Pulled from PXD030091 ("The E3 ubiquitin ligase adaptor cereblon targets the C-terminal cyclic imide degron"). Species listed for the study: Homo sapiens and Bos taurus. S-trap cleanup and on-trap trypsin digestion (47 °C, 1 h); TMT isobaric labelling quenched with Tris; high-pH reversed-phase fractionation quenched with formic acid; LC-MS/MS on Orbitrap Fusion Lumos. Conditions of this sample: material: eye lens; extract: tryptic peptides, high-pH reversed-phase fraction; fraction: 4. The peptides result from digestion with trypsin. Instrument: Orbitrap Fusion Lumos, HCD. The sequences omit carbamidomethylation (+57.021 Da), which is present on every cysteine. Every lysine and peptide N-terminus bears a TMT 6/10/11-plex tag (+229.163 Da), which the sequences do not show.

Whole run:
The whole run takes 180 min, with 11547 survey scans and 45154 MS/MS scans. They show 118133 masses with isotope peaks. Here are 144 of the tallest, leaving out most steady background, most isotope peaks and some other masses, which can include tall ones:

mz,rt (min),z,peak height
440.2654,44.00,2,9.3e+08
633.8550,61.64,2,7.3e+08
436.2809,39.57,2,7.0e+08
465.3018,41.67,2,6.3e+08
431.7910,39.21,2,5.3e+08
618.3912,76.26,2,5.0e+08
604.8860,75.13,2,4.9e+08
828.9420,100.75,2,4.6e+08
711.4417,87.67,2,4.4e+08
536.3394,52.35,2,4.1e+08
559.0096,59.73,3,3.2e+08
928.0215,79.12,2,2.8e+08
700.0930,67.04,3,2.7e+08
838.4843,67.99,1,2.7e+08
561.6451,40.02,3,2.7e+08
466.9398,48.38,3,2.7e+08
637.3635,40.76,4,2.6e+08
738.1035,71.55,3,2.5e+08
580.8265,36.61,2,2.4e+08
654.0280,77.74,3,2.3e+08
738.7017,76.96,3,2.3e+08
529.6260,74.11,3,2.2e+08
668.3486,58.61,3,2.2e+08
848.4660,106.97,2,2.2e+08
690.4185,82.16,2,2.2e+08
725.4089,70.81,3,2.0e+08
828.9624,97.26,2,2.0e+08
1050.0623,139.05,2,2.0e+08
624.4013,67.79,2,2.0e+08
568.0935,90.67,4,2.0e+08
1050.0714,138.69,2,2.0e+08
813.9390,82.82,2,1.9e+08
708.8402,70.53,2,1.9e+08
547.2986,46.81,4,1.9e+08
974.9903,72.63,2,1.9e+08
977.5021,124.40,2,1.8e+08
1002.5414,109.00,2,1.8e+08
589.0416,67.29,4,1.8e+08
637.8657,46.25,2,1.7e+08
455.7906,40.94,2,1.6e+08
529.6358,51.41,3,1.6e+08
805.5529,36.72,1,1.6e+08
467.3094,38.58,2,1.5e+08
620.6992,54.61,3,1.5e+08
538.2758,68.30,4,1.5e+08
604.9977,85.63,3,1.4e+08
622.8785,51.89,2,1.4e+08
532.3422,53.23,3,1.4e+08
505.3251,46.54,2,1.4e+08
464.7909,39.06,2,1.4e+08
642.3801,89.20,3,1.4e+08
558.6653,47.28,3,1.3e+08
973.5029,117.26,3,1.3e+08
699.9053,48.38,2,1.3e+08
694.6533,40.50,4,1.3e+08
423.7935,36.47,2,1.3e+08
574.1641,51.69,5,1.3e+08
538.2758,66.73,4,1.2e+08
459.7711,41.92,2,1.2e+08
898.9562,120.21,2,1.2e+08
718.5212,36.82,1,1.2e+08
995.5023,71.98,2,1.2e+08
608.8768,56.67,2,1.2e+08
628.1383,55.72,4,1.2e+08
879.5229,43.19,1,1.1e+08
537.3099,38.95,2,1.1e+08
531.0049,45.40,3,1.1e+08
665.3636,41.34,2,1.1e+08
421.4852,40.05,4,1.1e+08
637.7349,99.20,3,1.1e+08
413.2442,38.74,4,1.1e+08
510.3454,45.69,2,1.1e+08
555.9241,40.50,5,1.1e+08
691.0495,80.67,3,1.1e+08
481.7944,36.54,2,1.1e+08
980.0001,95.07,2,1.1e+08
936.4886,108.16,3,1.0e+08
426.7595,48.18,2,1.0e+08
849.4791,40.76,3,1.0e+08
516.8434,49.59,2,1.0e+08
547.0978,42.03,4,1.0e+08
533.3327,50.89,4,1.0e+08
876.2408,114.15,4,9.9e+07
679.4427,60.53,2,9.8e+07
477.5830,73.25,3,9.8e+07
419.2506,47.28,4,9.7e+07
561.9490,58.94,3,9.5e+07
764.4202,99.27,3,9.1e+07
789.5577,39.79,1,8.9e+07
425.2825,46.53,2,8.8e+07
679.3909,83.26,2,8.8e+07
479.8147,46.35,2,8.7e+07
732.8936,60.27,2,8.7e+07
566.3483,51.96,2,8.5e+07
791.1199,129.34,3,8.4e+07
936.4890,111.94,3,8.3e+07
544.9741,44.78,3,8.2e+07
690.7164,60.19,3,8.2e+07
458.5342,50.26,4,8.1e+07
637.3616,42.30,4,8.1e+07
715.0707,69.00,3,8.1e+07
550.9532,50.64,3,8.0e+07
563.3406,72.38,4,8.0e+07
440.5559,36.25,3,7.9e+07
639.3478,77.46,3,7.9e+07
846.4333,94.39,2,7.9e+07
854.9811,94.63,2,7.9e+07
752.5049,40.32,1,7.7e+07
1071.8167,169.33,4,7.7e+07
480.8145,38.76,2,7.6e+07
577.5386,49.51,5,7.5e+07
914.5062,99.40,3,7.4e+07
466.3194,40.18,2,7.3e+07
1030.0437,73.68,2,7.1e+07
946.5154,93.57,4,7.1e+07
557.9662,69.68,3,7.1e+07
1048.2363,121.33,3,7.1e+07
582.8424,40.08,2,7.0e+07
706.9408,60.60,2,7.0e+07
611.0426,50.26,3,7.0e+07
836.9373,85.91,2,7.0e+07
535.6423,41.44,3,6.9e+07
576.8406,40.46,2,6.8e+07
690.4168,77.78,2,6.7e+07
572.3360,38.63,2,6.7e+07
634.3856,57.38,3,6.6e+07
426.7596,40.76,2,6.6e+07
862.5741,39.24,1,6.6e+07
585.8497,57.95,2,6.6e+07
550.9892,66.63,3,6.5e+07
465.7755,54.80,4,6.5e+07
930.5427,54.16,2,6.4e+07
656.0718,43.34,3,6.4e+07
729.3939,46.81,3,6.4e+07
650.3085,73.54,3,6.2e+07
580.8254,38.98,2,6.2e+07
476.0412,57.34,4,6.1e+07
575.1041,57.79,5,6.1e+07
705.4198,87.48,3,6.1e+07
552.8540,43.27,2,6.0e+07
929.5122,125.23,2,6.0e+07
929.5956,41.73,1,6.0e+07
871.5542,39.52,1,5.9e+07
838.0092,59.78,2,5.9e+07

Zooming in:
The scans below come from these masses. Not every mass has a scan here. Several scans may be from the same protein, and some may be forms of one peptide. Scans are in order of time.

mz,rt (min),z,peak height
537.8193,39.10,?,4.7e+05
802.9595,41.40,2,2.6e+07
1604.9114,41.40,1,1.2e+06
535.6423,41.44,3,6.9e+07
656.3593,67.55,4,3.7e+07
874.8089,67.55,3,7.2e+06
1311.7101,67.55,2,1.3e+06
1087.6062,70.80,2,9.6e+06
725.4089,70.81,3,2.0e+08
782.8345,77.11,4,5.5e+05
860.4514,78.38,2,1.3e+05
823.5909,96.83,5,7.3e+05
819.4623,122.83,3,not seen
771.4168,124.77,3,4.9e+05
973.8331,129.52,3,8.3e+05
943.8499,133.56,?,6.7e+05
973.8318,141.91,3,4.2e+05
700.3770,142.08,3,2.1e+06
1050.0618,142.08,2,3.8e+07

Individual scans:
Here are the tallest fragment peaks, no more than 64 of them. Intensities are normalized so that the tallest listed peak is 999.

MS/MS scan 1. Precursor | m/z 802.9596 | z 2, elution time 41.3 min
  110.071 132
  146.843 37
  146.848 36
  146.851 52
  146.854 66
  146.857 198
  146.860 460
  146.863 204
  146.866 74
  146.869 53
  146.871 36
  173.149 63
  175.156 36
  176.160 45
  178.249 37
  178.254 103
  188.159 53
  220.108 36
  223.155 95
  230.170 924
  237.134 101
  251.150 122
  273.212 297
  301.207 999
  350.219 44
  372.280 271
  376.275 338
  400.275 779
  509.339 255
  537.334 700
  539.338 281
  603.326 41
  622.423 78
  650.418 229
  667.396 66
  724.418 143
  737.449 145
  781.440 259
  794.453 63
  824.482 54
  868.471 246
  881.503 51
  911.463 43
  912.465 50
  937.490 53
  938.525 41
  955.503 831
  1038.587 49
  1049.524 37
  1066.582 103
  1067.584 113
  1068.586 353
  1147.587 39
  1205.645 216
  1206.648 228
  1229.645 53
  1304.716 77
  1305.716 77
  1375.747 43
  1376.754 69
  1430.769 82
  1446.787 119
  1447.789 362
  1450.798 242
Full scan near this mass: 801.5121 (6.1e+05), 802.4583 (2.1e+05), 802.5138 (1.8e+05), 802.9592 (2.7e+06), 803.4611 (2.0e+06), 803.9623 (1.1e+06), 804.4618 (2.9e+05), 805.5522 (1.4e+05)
Top candidate: AVHLSSGGQYK, very high, 99%
Protein: Gamma-crystallin S (CRYGS, P06504)
Fragment annotation: 110.071 [H immonium], 223.155 [int(HL-CO)], 230.170 [whole tag], 237.134 [int(VH)], 251.150 [int(HL)], 273.212 [a1], 301.207 [b1], 350.219 [int(VHL)], 372.280 [a2], 376.275 [y1], 400.275 [b2], 509.339 [a3], 537.334 [b3], 539.338 [y2], 603.326 [y9²⁺], 622.423 [a4], 650.418 [b4], 667.396 [y3], 724.418 [y4], 737.449 [b5], 781.440 [y5], 794.453 [precursor-NH3²⁺], 824.482 [b6], 868.471 [y6], 881.503 [b7], 937.490 [y7-H2O], 938.525 [b8], 955.503 [y7], 1038.587 [a9], 1066.582 [b9], 1067.584 [b9 isotope], 1068.586 [y8], 1205.645 [y9], 1206.648 [y9 isotope], 1229.645 [b10], 1304.716 [y10], 1305.716 [y10 isotope]

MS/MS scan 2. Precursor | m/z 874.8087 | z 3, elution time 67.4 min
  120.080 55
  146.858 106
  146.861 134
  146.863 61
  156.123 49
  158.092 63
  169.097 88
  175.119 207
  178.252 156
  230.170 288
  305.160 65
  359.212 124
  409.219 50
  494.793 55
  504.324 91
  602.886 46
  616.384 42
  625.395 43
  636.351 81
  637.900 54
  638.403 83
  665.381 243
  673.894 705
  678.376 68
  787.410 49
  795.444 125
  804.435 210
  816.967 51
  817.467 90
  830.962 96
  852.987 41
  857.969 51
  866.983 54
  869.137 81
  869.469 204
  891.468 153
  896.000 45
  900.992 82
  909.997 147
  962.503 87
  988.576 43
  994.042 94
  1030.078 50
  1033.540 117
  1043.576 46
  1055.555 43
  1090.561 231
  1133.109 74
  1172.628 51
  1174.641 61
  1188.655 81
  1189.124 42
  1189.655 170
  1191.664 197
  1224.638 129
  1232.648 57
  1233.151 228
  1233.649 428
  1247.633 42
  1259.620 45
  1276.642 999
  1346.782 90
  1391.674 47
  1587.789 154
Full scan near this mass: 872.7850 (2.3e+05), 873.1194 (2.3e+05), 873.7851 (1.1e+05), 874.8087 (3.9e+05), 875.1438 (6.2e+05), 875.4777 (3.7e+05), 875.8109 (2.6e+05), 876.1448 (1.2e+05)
Top candidate: EYRKPVDWGAASPAVQSFR, very high, 99%
Protein: Gamma-crystallin S (CRYGS, P06504)
Fragment annotation: 120.080 [F immonium], 158.092 [y1-NH3], 169.097 [int(PA)], 175.119 [y1], 230.170 [whole tag], 305.160 [y2-NH3], 359.212 [b1], 409.219 [y3], 616.384 [b6²⁺], 636.351 [y5], 665.381 [b7-NH3²⁺], 673.894 [b7²⁺], 678.376 [b3], 787.410 [y7-NH3], 795.444 [b9²⁺], 804.435 [y7], 830.962 [b10²⁺], 857.969 [b11-NH3²⁺], 869.137 [precursor-NH3³⁺], 869.469 [precursor-NH3³⁺ isotope], 891.468 [y8], 900.992 [b12-H2O²⁺], 909.997 [b12²⁺], 962.503 [y9], 994.042 [b14²⁺], 1033.540 [y10], 1043.576 [b15²⁺], 1090.561 [y11], 1259.620 [y12-NH3], 1276.642 [y12], 1346.782 [b7], 1391.674 [y13], 1587.789 [y15]

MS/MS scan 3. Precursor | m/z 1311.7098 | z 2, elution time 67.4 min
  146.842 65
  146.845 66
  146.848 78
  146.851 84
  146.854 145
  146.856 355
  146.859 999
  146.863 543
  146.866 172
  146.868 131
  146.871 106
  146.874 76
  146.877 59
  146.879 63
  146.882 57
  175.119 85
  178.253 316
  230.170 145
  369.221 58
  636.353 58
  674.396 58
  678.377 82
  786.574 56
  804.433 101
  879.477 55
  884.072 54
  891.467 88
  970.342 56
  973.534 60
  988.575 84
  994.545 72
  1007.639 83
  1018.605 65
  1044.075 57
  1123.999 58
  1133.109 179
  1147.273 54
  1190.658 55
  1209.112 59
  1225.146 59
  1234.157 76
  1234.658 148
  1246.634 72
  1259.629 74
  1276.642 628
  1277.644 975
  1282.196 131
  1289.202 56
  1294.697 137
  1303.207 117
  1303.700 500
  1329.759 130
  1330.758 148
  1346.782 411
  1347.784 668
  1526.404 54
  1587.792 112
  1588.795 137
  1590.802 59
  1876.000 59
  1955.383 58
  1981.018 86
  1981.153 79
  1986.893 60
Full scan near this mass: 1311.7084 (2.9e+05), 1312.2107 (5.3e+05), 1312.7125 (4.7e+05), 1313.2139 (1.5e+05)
The same neutral mass as scan 2, in a different charge state and at about the same time. Shared peaks include that scan's b3, b7, y1, y7, y8, y12 and y15.
Top candidate: EYRKPVDWGAASPAVQSFR, high, 90%
Protein: Gamma-crystallin S (CRYGS, P06504)
Fragment annotation: 175.119 [y1], 230.170 [whole tag], 678.377 [b3], 804.433 [y7], 891.467 [y8], 1018.605 [b4-NH3], 1276.642 [y12], 1277.644 [y12 isotope], 1303.207 [precursor-NH3²⁺], 1329.759 [b7-NH3], 1330.758 [b7-NH3 isotope], 1346.782 [b7], 1347.784 [b7 isotope], 1587.792 [y15], 1588.795 [y15 isotope]

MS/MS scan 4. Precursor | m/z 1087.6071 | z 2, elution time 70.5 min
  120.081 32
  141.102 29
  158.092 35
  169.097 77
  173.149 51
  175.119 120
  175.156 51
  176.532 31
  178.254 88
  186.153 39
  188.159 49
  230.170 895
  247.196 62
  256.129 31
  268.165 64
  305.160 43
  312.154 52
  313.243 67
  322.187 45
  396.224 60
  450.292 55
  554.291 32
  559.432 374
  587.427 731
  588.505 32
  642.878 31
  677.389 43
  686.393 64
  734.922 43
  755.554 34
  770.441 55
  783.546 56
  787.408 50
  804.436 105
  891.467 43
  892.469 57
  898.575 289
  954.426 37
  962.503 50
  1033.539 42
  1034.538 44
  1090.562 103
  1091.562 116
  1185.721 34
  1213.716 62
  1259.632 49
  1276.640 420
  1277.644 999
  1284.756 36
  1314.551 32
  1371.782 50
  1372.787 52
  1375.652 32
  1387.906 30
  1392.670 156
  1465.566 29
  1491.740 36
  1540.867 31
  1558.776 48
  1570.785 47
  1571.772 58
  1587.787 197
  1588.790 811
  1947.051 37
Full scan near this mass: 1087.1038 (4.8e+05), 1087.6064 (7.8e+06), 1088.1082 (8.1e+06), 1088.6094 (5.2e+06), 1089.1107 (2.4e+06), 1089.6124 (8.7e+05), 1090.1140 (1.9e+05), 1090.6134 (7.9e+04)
Against scan 2, the neutral mass is about 448.20 Da lighter. Recurring here: that scan's y1, y7, y8, y9, y10, y11, y12 and y15. Shifted by that mass: that scan's b7 to 898.575 (b4 here).
Top candidate: KPVDWGAASPAVQSFR, very high, 99%
Protein: Gamma-crystallin S (CRYGS, P06504)
Fragment annotation: 120.081 [F immonium], 158.092 [y1-NH3], 175.119 [y1], 230.170 [whole tag], 256.129 [int(ASP)], 268.165 [int(PAV)], 305.160 [y2-NH3], 312.154 [int(PVD)], 322.187 [y2], 396.224 [int(PAVQ)], 559.432 [a1], 587.427 [b1], 755.554 [a3], 783.546 [b3], 787.408 [y7-NH3], 804.436 [y7], 891.467 [y8], 898.575 [b4], 962.503 [y9], 1033.539 [y10], 1034.538 [y10 isotope], 1090.562 [y11], 1091.562 [y11 isotope], 1276.640 [y12], 1587.787 [y15]

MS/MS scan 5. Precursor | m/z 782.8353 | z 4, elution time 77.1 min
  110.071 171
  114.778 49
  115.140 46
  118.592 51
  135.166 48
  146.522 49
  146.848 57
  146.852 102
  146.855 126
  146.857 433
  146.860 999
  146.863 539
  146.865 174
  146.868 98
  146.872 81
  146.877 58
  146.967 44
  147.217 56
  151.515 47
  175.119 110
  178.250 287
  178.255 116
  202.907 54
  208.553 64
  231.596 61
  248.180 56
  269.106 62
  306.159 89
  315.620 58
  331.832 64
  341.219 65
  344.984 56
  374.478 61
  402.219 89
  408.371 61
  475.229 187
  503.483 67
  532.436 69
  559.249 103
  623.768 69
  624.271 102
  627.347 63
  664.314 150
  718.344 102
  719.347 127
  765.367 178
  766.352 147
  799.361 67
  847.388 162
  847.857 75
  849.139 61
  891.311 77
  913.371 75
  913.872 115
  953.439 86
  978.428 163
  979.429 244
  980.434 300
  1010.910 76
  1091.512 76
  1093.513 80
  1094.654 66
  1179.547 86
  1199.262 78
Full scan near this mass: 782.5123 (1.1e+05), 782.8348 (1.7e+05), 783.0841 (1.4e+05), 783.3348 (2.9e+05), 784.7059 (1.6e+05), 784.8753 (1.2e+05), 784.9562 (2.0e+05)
Top candidate: GDFN[Deamidated]GQMHETTEDCPSIMEQFHMR with an M+1 precursor, high, 90%
Protein: Gamma-crystallin S (CRYGS, P06504)
Fragment annotation: 110.071 [H immonium], 175.119 [y1], 306.159 [y2], 402.219 [b2], 559.249 [b8²⁺], 623.768 [b9²⁺], 624.271 [b9²⁺ isotope], 664.314 [b4], 718.344 [y5], 719.347 [y5 isotope], 847.388 [y6], 978.428 [y7], 979.429 [y7 isotope], 980.434 [b7], 1091.512 [y8]

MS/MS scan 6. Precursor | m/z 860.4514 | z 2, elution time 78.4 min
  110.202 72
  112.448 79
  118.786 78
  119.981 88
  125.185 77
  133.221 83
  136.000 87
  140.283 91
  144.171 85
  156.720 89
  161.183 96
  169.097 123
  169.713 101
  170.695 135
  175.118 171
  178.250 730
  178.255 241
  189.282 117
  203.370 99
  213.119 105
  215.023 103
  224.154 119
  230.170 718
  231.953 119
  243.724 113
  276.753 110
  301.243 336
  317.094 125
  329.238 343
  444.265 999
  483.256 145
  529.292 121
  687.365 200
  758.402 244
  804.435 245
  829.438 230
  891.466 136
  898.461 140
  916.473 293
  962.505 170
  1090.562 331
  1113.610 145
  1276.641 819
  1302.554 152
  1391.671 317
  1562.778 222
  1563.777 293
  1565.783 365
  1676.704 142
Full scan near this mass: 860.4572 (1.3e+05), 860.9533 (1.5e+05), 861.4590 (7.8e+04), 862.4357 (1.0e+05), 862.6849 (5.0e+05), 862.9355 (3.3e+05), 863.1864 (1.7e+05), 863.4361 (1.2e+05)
Against scan 4, the neutral mass is about 454.31 Da lighter. Recurring here: that scan's y1, y7, y8, y9, y11 and y12. Shifted by that mass: scan 4's b3 to 329.238 (b1 here), b4 to 444.265 (b2 here).
Top candidate: VDWGAASPAVQSFR, very high, 99%
Protein: Gamma-crystallin S (CRYGS, P06504)
Fragment annotation: 169.097 [int(PA)], 175.118 [y1], 230.170 [whole tag], 301.243 [a1], 329.238 [b1], 444.265 [b2], 483.256 [int(PAVQS)], 687.365 [b4], 758.402 [b5], 804.435 [y7], 829.438 [b6], 891.466 [y8], 898.461 [b7-H2O], 916.473 [b7], 962.505 [y9], 1090.562 [y11], 1276.641 [y12], 1391.671 [y13]

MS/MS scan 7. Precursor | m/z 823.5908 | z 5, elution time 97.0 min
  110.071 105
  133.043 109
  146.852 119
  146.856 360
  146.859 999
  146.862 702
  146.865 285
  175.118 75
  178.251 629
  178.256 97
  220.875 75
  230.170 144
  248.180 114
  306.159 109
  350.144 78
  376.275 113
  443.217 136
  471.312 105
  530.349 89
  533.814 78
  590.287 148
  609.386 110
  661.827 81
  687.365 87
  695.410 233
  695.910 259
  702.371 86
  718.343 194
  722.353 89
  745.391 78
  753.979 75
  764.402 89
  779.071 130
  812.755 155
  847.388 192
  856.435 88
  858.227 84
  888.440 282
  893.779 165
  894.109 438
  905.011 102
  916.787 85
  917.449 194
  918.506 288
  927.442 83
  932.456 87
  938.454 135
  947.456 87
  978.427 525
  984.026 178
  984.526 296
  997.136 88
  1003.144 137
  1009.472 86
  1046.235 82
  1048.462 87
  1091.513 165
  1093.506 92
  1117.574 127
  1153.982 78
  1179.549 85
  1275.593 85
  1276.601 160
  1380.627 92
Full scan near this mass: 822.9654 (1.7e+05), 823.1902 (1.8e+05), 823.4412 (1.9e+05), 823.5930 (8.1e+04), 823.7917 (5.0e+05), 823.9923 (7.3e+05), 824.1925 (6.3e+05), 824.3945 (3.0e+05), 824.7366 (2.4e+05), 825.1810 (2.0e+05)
Top candidate: LQIFEKGDFNGQMHETTEDCPSIMEQFHMR, very high, 98%
Protein: Gamma-crystallin S (CRYGS, P06504)
Fragment annotation: 110.071 [H immonium], 133.043 [C(cam) immonium], 175.118 [y1], 230.170 [whole tag], 306.159 [y2], 443.217 [y3], 471.312 [b2], 590.287 [y4], 609.386 [b6²⁺], 695.410 [b8²⁺], 695.910 [b8²⁺ isotope], 718.343 [y5], 847.388 [y6], 893.779 [b19³⁺], 894.109 [b19³⁺ isotope], 918.506 [b12²⁺], 978.427 [y7], 984.026 [b13²⁺], 984.526 [b13²⁺ isotope], 1091.513 [y8], 1275.593 [y10]

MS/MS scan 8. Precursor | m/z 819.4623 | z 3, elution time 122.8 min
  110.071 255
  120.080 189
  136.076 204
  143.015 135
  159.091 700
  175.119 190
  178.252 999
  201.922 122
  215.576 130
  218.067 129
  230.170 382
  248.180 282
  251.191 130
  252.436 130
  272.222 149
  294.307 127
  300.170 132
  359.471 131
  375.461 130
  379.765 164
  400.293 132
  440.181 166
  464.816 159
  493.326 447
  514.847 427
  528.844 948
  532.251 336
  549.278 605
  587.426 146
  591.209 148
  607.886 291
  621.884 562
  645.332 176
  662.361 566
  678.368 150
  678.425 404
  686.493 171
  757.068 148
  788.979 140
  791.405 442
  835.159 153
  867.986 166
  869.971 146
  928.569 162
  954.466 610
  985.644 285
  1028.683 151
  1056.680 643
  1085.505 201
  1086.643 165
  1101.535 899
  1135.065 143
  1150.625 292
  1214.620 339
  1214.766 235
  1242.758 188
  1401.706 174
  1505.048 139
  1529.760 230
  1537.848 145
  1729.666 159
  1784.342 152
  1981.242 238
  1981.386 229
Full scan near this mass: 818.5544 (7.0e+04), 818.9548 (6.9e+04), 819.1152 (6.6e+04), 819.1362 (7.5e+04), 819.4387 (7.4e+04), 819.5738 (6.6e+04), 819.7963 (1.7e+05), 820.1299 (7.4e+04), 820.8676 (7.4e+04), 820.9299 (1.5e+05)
Top candidate: KVLEGAWIFYELPNYR, very high, 99%
Protein: Gamma-crystallin S (CRYGS, P06504)
Fragment annotation: 120.080 [F immonium], 136.076 [Y immonium], 159.091 [W immonium], 175.119 [y1], 230.170 [whole tag], 300.170 [int(WI)], 400.293 [b3²⁺], 440.181 [int(FYE)], 464.816 [b4²⁺], 493.326 [b5²⁺], 528.844 [b6²⁺], 532.251 [y4-NH3], 549.278 [y4], 587.426 [b1], 621.884 [b7²⁺], 645.332 [y5-NH3], 662.361 [y5], 678.425 [b8²⁺], 686.493 [b2], 791.405 [y6], 954.466 [y7], 985.644 [b5], 1028.683 [a6], 1056.680 [b6], 1101.535 [y8], 1214.620 [y9], 1214.766 [a7], 1242.758 [b7]

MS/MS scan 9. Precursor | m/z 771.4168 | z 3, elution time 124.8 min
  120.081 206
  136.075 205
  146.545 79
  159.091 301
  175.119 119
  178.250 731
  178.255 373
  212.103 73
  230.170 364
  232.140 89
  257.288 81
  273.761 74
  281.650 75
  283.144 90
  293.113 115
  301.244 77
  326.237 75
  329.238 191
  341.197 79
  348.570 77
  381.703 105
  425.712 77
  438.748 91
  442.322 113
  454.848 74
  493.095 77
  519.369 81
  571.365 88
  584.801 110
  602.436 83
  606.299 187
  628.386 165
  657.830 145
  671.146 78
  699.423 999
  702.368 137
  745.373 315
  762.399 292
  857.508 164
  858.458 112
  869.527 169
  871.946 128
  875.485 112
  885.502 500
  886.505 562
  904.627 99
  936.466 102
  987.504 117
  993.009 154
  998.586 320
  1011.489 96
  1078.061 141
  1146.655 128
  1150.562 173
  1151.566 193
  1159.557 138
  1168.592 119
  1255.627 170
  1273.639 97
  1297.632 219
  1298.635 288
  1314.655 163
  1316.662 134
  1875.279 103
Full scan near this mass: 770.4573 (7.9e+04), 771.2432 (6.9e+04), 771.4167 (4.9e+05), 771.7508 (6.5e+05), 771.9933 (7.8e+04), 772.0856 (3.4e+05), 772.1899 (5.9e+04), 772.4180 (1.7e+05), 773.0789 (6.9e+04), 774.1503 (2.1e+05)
Top candidate: VLEGAWIFYELPNYRGR, very high, 99%
Protein: Gamma-crystallin S (CRYGS, P06504)
Fragment annotation: 120.081 [F immonium], 136.075 [Y immonium], 159.091 [W immonium], 175.119 [y1], 212.103 [int(PN)], 230.170 [whole tag], 232.140 [y2], 293.113 [int(YE)], 301.244 [a1], 329.238 [b1], 381.703 [y6²⁺], 442.322 [b2], 571.365 [b3], 628.386 [b4], 657.830 [y10²⁺], 699.423 [b5], 745.373 [y6-NH3], 762.399 [y6], 857.508 [a6], 858.458 [y7-NH3], 875.485 [y7], 885.502 [b6], 886.505 [b6 isotope], 987.504 [y8-NH3], 998.586 [b7], 1150.562 [y9-NH3], 1151.566 [y9-NH3 isotope], 1297.632 [y10-NH3], 1298.635 [y10-NH3 isotope], 1314.655 [y10]

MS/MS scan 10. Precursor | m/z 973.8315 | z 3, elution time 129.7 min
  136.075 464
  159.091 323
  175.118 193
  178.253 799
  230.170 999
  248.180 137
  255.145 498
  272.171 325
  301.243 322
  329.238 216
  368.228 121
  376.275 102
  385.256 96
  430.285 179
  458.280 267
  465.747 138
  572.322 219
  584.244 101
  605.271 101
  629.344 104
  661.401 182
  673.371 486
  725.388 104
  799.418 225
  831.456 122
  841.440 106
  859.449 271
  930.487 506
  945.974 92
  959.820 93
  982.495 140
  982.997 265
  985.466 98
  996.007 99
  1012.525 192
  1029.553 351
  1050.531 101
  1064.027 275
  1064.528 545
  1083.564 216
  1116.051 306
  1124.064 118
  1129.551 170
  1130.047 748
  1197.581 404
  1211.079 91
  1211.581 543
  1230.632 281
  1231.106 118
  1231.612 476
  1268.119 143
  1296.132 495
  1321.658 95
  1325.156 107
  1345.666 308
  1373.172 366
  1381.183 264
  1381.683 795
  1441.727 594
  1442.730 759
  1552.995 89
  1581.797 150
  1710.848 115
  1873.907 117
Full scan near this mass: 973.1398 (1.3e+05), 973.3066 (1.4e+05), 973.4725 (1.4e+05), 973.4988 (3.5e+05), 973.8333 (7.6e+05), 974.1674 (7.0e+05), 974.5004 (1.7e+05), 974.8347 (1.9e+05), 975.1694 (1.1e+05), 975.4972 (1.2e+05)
Top candidate: VEGGTWAVYERPNFAGYMYILPR with an M+1 precursor, moderate, 65%; or VEGGTWAVYERPN[Deamidated]FAGYMYILPR, very low, 20%
Protein: Gamma-crystallin S (CRYGS, P06504)
Fragment annotation under the best match: 136.075 [Y immonium], 159.091 [W immonium], 175.118 [y1], 230.170 [whole tag], 255.145 [y2-NH3], 272.171 [y2], 301.243 [a1], 329.238 [b1], 368.228 [y3-NH3], 385.256 [y3], 430.285 [a2], 458.280 [b2], 572.322 [b4], 661.401 [y5], 673.371 [b5], 799.418 [y13²⁺], 831.456 [a6], 841.440 [b6-H2O], 859.449 [b6], 930.487 [b7], 982.495 [b16²⁺], 982.997 [b16²⁺ isotope], 1012.525 [y8], 1029.553 [b8], 1064.027 [b17²⁺], 1064.528 [b17²⁺ isotope], 1083.564 [y9], 1129.551 [b18²⁺], 1130.047 [b18²⁺ isotope], 1211.079 [b19²⁺], 1211.581 [b19²⁺ isotope], 1230.632 [y10], 1231.106 [y21²⁺], 1231.612 [y21²⁺ isotope], 1321.658 [b10], 1441.727 [y12], 1442.730 [y12 isotope]

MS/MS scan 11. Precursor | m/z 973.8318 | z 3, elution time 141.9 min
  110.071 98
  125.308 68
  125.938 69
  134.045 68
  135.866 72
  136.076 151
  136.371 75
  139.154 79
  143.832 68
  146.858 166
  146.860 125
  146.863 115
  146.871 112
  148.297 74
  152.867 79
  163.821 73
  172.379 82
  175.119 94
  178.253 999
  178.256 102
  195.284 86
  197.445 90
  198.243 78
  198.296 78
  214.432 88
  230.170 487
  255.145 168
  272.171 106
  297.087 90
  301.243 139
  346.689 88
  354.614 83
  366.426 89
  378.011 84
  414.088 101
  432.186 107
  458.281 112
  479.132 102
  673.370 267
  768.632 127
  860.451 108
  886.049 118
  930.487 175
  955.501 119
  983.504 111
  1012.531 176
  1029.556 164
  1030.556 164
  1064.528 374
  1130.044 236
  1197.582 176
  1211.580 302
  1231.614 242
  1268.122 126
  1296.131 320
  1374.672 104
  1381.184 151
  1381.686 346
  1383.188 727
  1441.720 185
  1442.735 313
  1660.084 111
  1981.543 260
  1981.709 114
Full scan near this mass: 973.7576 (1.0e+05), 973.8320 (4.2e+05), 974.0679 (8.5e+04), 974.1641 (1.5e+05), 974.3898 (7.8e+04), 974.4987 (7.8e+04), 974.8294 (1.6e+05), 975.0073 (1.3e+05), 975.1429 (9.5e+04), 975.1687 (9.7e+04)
Top candidate: VEGGTWAVYERPN[Deamidated]FAGYMYILPR, low, 45%; or VEGGTWAVYERPNFAGYMYILPR with an M+1 precursor, very low, 20%; or another sequence or form, very low, 35%
Protein: Gamma-crystallin S (CRYGS, P06504), if the peptide is right
Fragment annotation under the best match: 136.076 [Y immonium], 175.119 [y1], 230.170 [whole tag], 255.145 [y2-NH3], 272.171 [y2], 301.243 [a1], 458.281 [b2], 673.370 [b5], 930.487 [b7], 955.501 [y7], 1012.531 [y8], 1029.556 [b8], 1030.556 [b8 isotope], 1064.528 [b17²⁺], 1130.044 [b18²⁺], 1211.580 [b19²⁺], 1231.614 [y21²⁺], 1268.122 [b20²⁺], 1296.131 [y22²⁺], 1442.735 [y12]

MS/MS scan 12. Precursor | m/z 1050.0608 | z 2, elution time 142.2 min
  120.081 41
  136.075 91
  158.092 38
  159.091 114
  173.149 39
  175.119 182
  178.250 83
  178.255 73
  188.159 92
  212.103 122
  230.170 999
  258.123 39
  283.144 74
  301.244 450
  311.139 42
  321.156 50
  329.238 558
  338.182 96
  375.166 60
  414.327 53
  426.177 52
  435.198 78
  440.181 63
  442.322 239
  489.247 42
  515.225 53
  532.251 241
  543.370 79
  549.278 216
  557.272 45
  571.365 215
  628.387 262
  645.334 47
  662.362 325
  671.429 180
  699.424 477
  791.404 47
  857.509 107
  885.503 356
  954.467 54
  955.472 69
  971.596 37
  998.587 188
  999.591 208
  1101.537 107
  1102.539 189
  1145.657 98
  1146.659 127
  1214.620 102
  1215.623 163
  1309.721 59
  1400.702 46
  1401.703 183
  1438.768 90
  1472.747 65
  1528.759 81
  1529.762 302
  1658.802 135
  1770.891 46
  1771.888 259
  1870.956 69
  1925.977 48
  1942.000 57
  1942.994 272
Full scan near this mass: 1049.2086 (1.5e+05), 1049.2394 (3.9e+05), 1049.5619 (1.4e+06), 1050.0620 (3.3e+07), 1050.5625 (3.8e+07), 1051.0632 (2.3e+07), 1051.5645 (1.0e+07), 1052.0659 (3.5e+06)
Compared with scan 9, the neutral mass is about 213.12 Da lighter. Recurring here: scan 9's b1, b2, b3, b4, b5, b6, b7 and y1. Moved by the same mass: that scan's y6 to 549.278 (y4 here), y7 to 662.362 (y5 here), y10 to 1101.537 (y8 here).
Top candidate: VLEGAWIFYELPNYR, very high, 99%
Protein: Gamma-crystallin S (CRYGS, P06504)
Fragment annotation: 120.081 [F immonium], 136.075 [Y immonium], 158.092 [y1-NH3], 159.091 [W immonium], 175.119 [y1], 212.103 [int(PN)], 230.170 [whole tag], 258.123 [int(AW)], 283.144 [int(FY-CO)], 301.244 [a1], 311.139 [int(FY)], 321.156 [y2-NH3], 329.238 [b1], 338.182 [y2], 375.166 [int(PNY)], 414.327 [a2], 435.198 [y3-NH3], 440.181 [int(FYE)], 442.322 [b2], 532.251 [y4-NH3], 543.370 [a3], 549.278 [y4], 571.365 [b3], 628.387 [b4], 645.334 [y5-NH3], 662.362 [y5], 671.429 [a5], 699.424 [b5], 791.404 [y6], 857.509 [a6], 885.503 [b6], 954.467 [y7], 998.587 [b7], 999.591 [b7 isotope], 1101.537 [y8], 1145.657 [b8], 1146.659 [b8 isotope], 1214.620 [y9], 1400.702 [y10], 1528.759 [y12], 1770.891 [y14]

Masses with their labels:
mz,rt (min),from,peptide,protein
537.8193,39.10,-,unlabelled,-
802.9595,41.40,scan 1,AVHLSSGGQYK,CRYGS
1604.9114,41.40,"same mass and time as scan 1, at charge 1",AVHLSSGGQYK,CRYGS
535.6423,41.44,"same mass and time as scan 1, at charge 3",AVHLSSGGQYK,CRYGS
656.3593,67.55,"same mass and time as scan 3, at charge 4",EYRKPVDWGAASPAVQSFR,CRYGS
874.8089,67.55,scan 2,EYRKPVDWGAASPAVQSFR,CRYGS
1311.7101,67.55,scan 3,EYRKPVDWGAASPAVQSFR,CRYGS
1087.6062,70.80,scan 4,KPVDWGAASPAVQSFR,CRYGS
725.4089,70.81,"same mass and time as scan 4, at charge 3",KPVDWGAASPAVQSFR,CRYGS
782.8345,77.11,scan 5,GDFN[Deamidated]GQMHETTEDCPSIMEQFHMR with an M+1 precursor,CRYGS
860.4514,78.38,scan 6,VDWGAASPAVQSFR,CRYGS
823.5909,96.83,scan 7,LQIFEKGDFNGQMHETTEDCPSIMEQFHMR,CRYGS
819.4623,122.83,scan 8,KVLEGAWIFYELPNYR,CRYGS
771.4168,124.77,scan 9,VLEGAWIFYELPNYRGR,CRYGS
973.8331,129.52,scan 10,VEGGTWAVYERPNFAGYMYILPR with an M+1 precursor (uncertain),CRYGS
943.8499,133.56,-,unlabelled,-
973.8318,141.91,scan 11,VEGGTWAVYERPN[Deamidated]FAGYMYILPR (only a guess),"CRYGS, if the peptide is right"
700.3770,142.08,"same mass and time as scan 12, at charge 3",VLEGAWIFYELPNYR,CRYGS
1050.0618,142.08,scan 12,VLEGAWIFYELPNYR,CRYGS

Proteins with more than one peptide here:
- Scans 1, 2, 3, 4, 5, 6, 7, 8, 9, 10 and 12: 10 peptides of Gamma-crystallin S (CRYGS, P06504). These scans cover residues 42-64, 85-125, 131-148 and 156-174 of its 178 residues. Scan 11 may belong here too.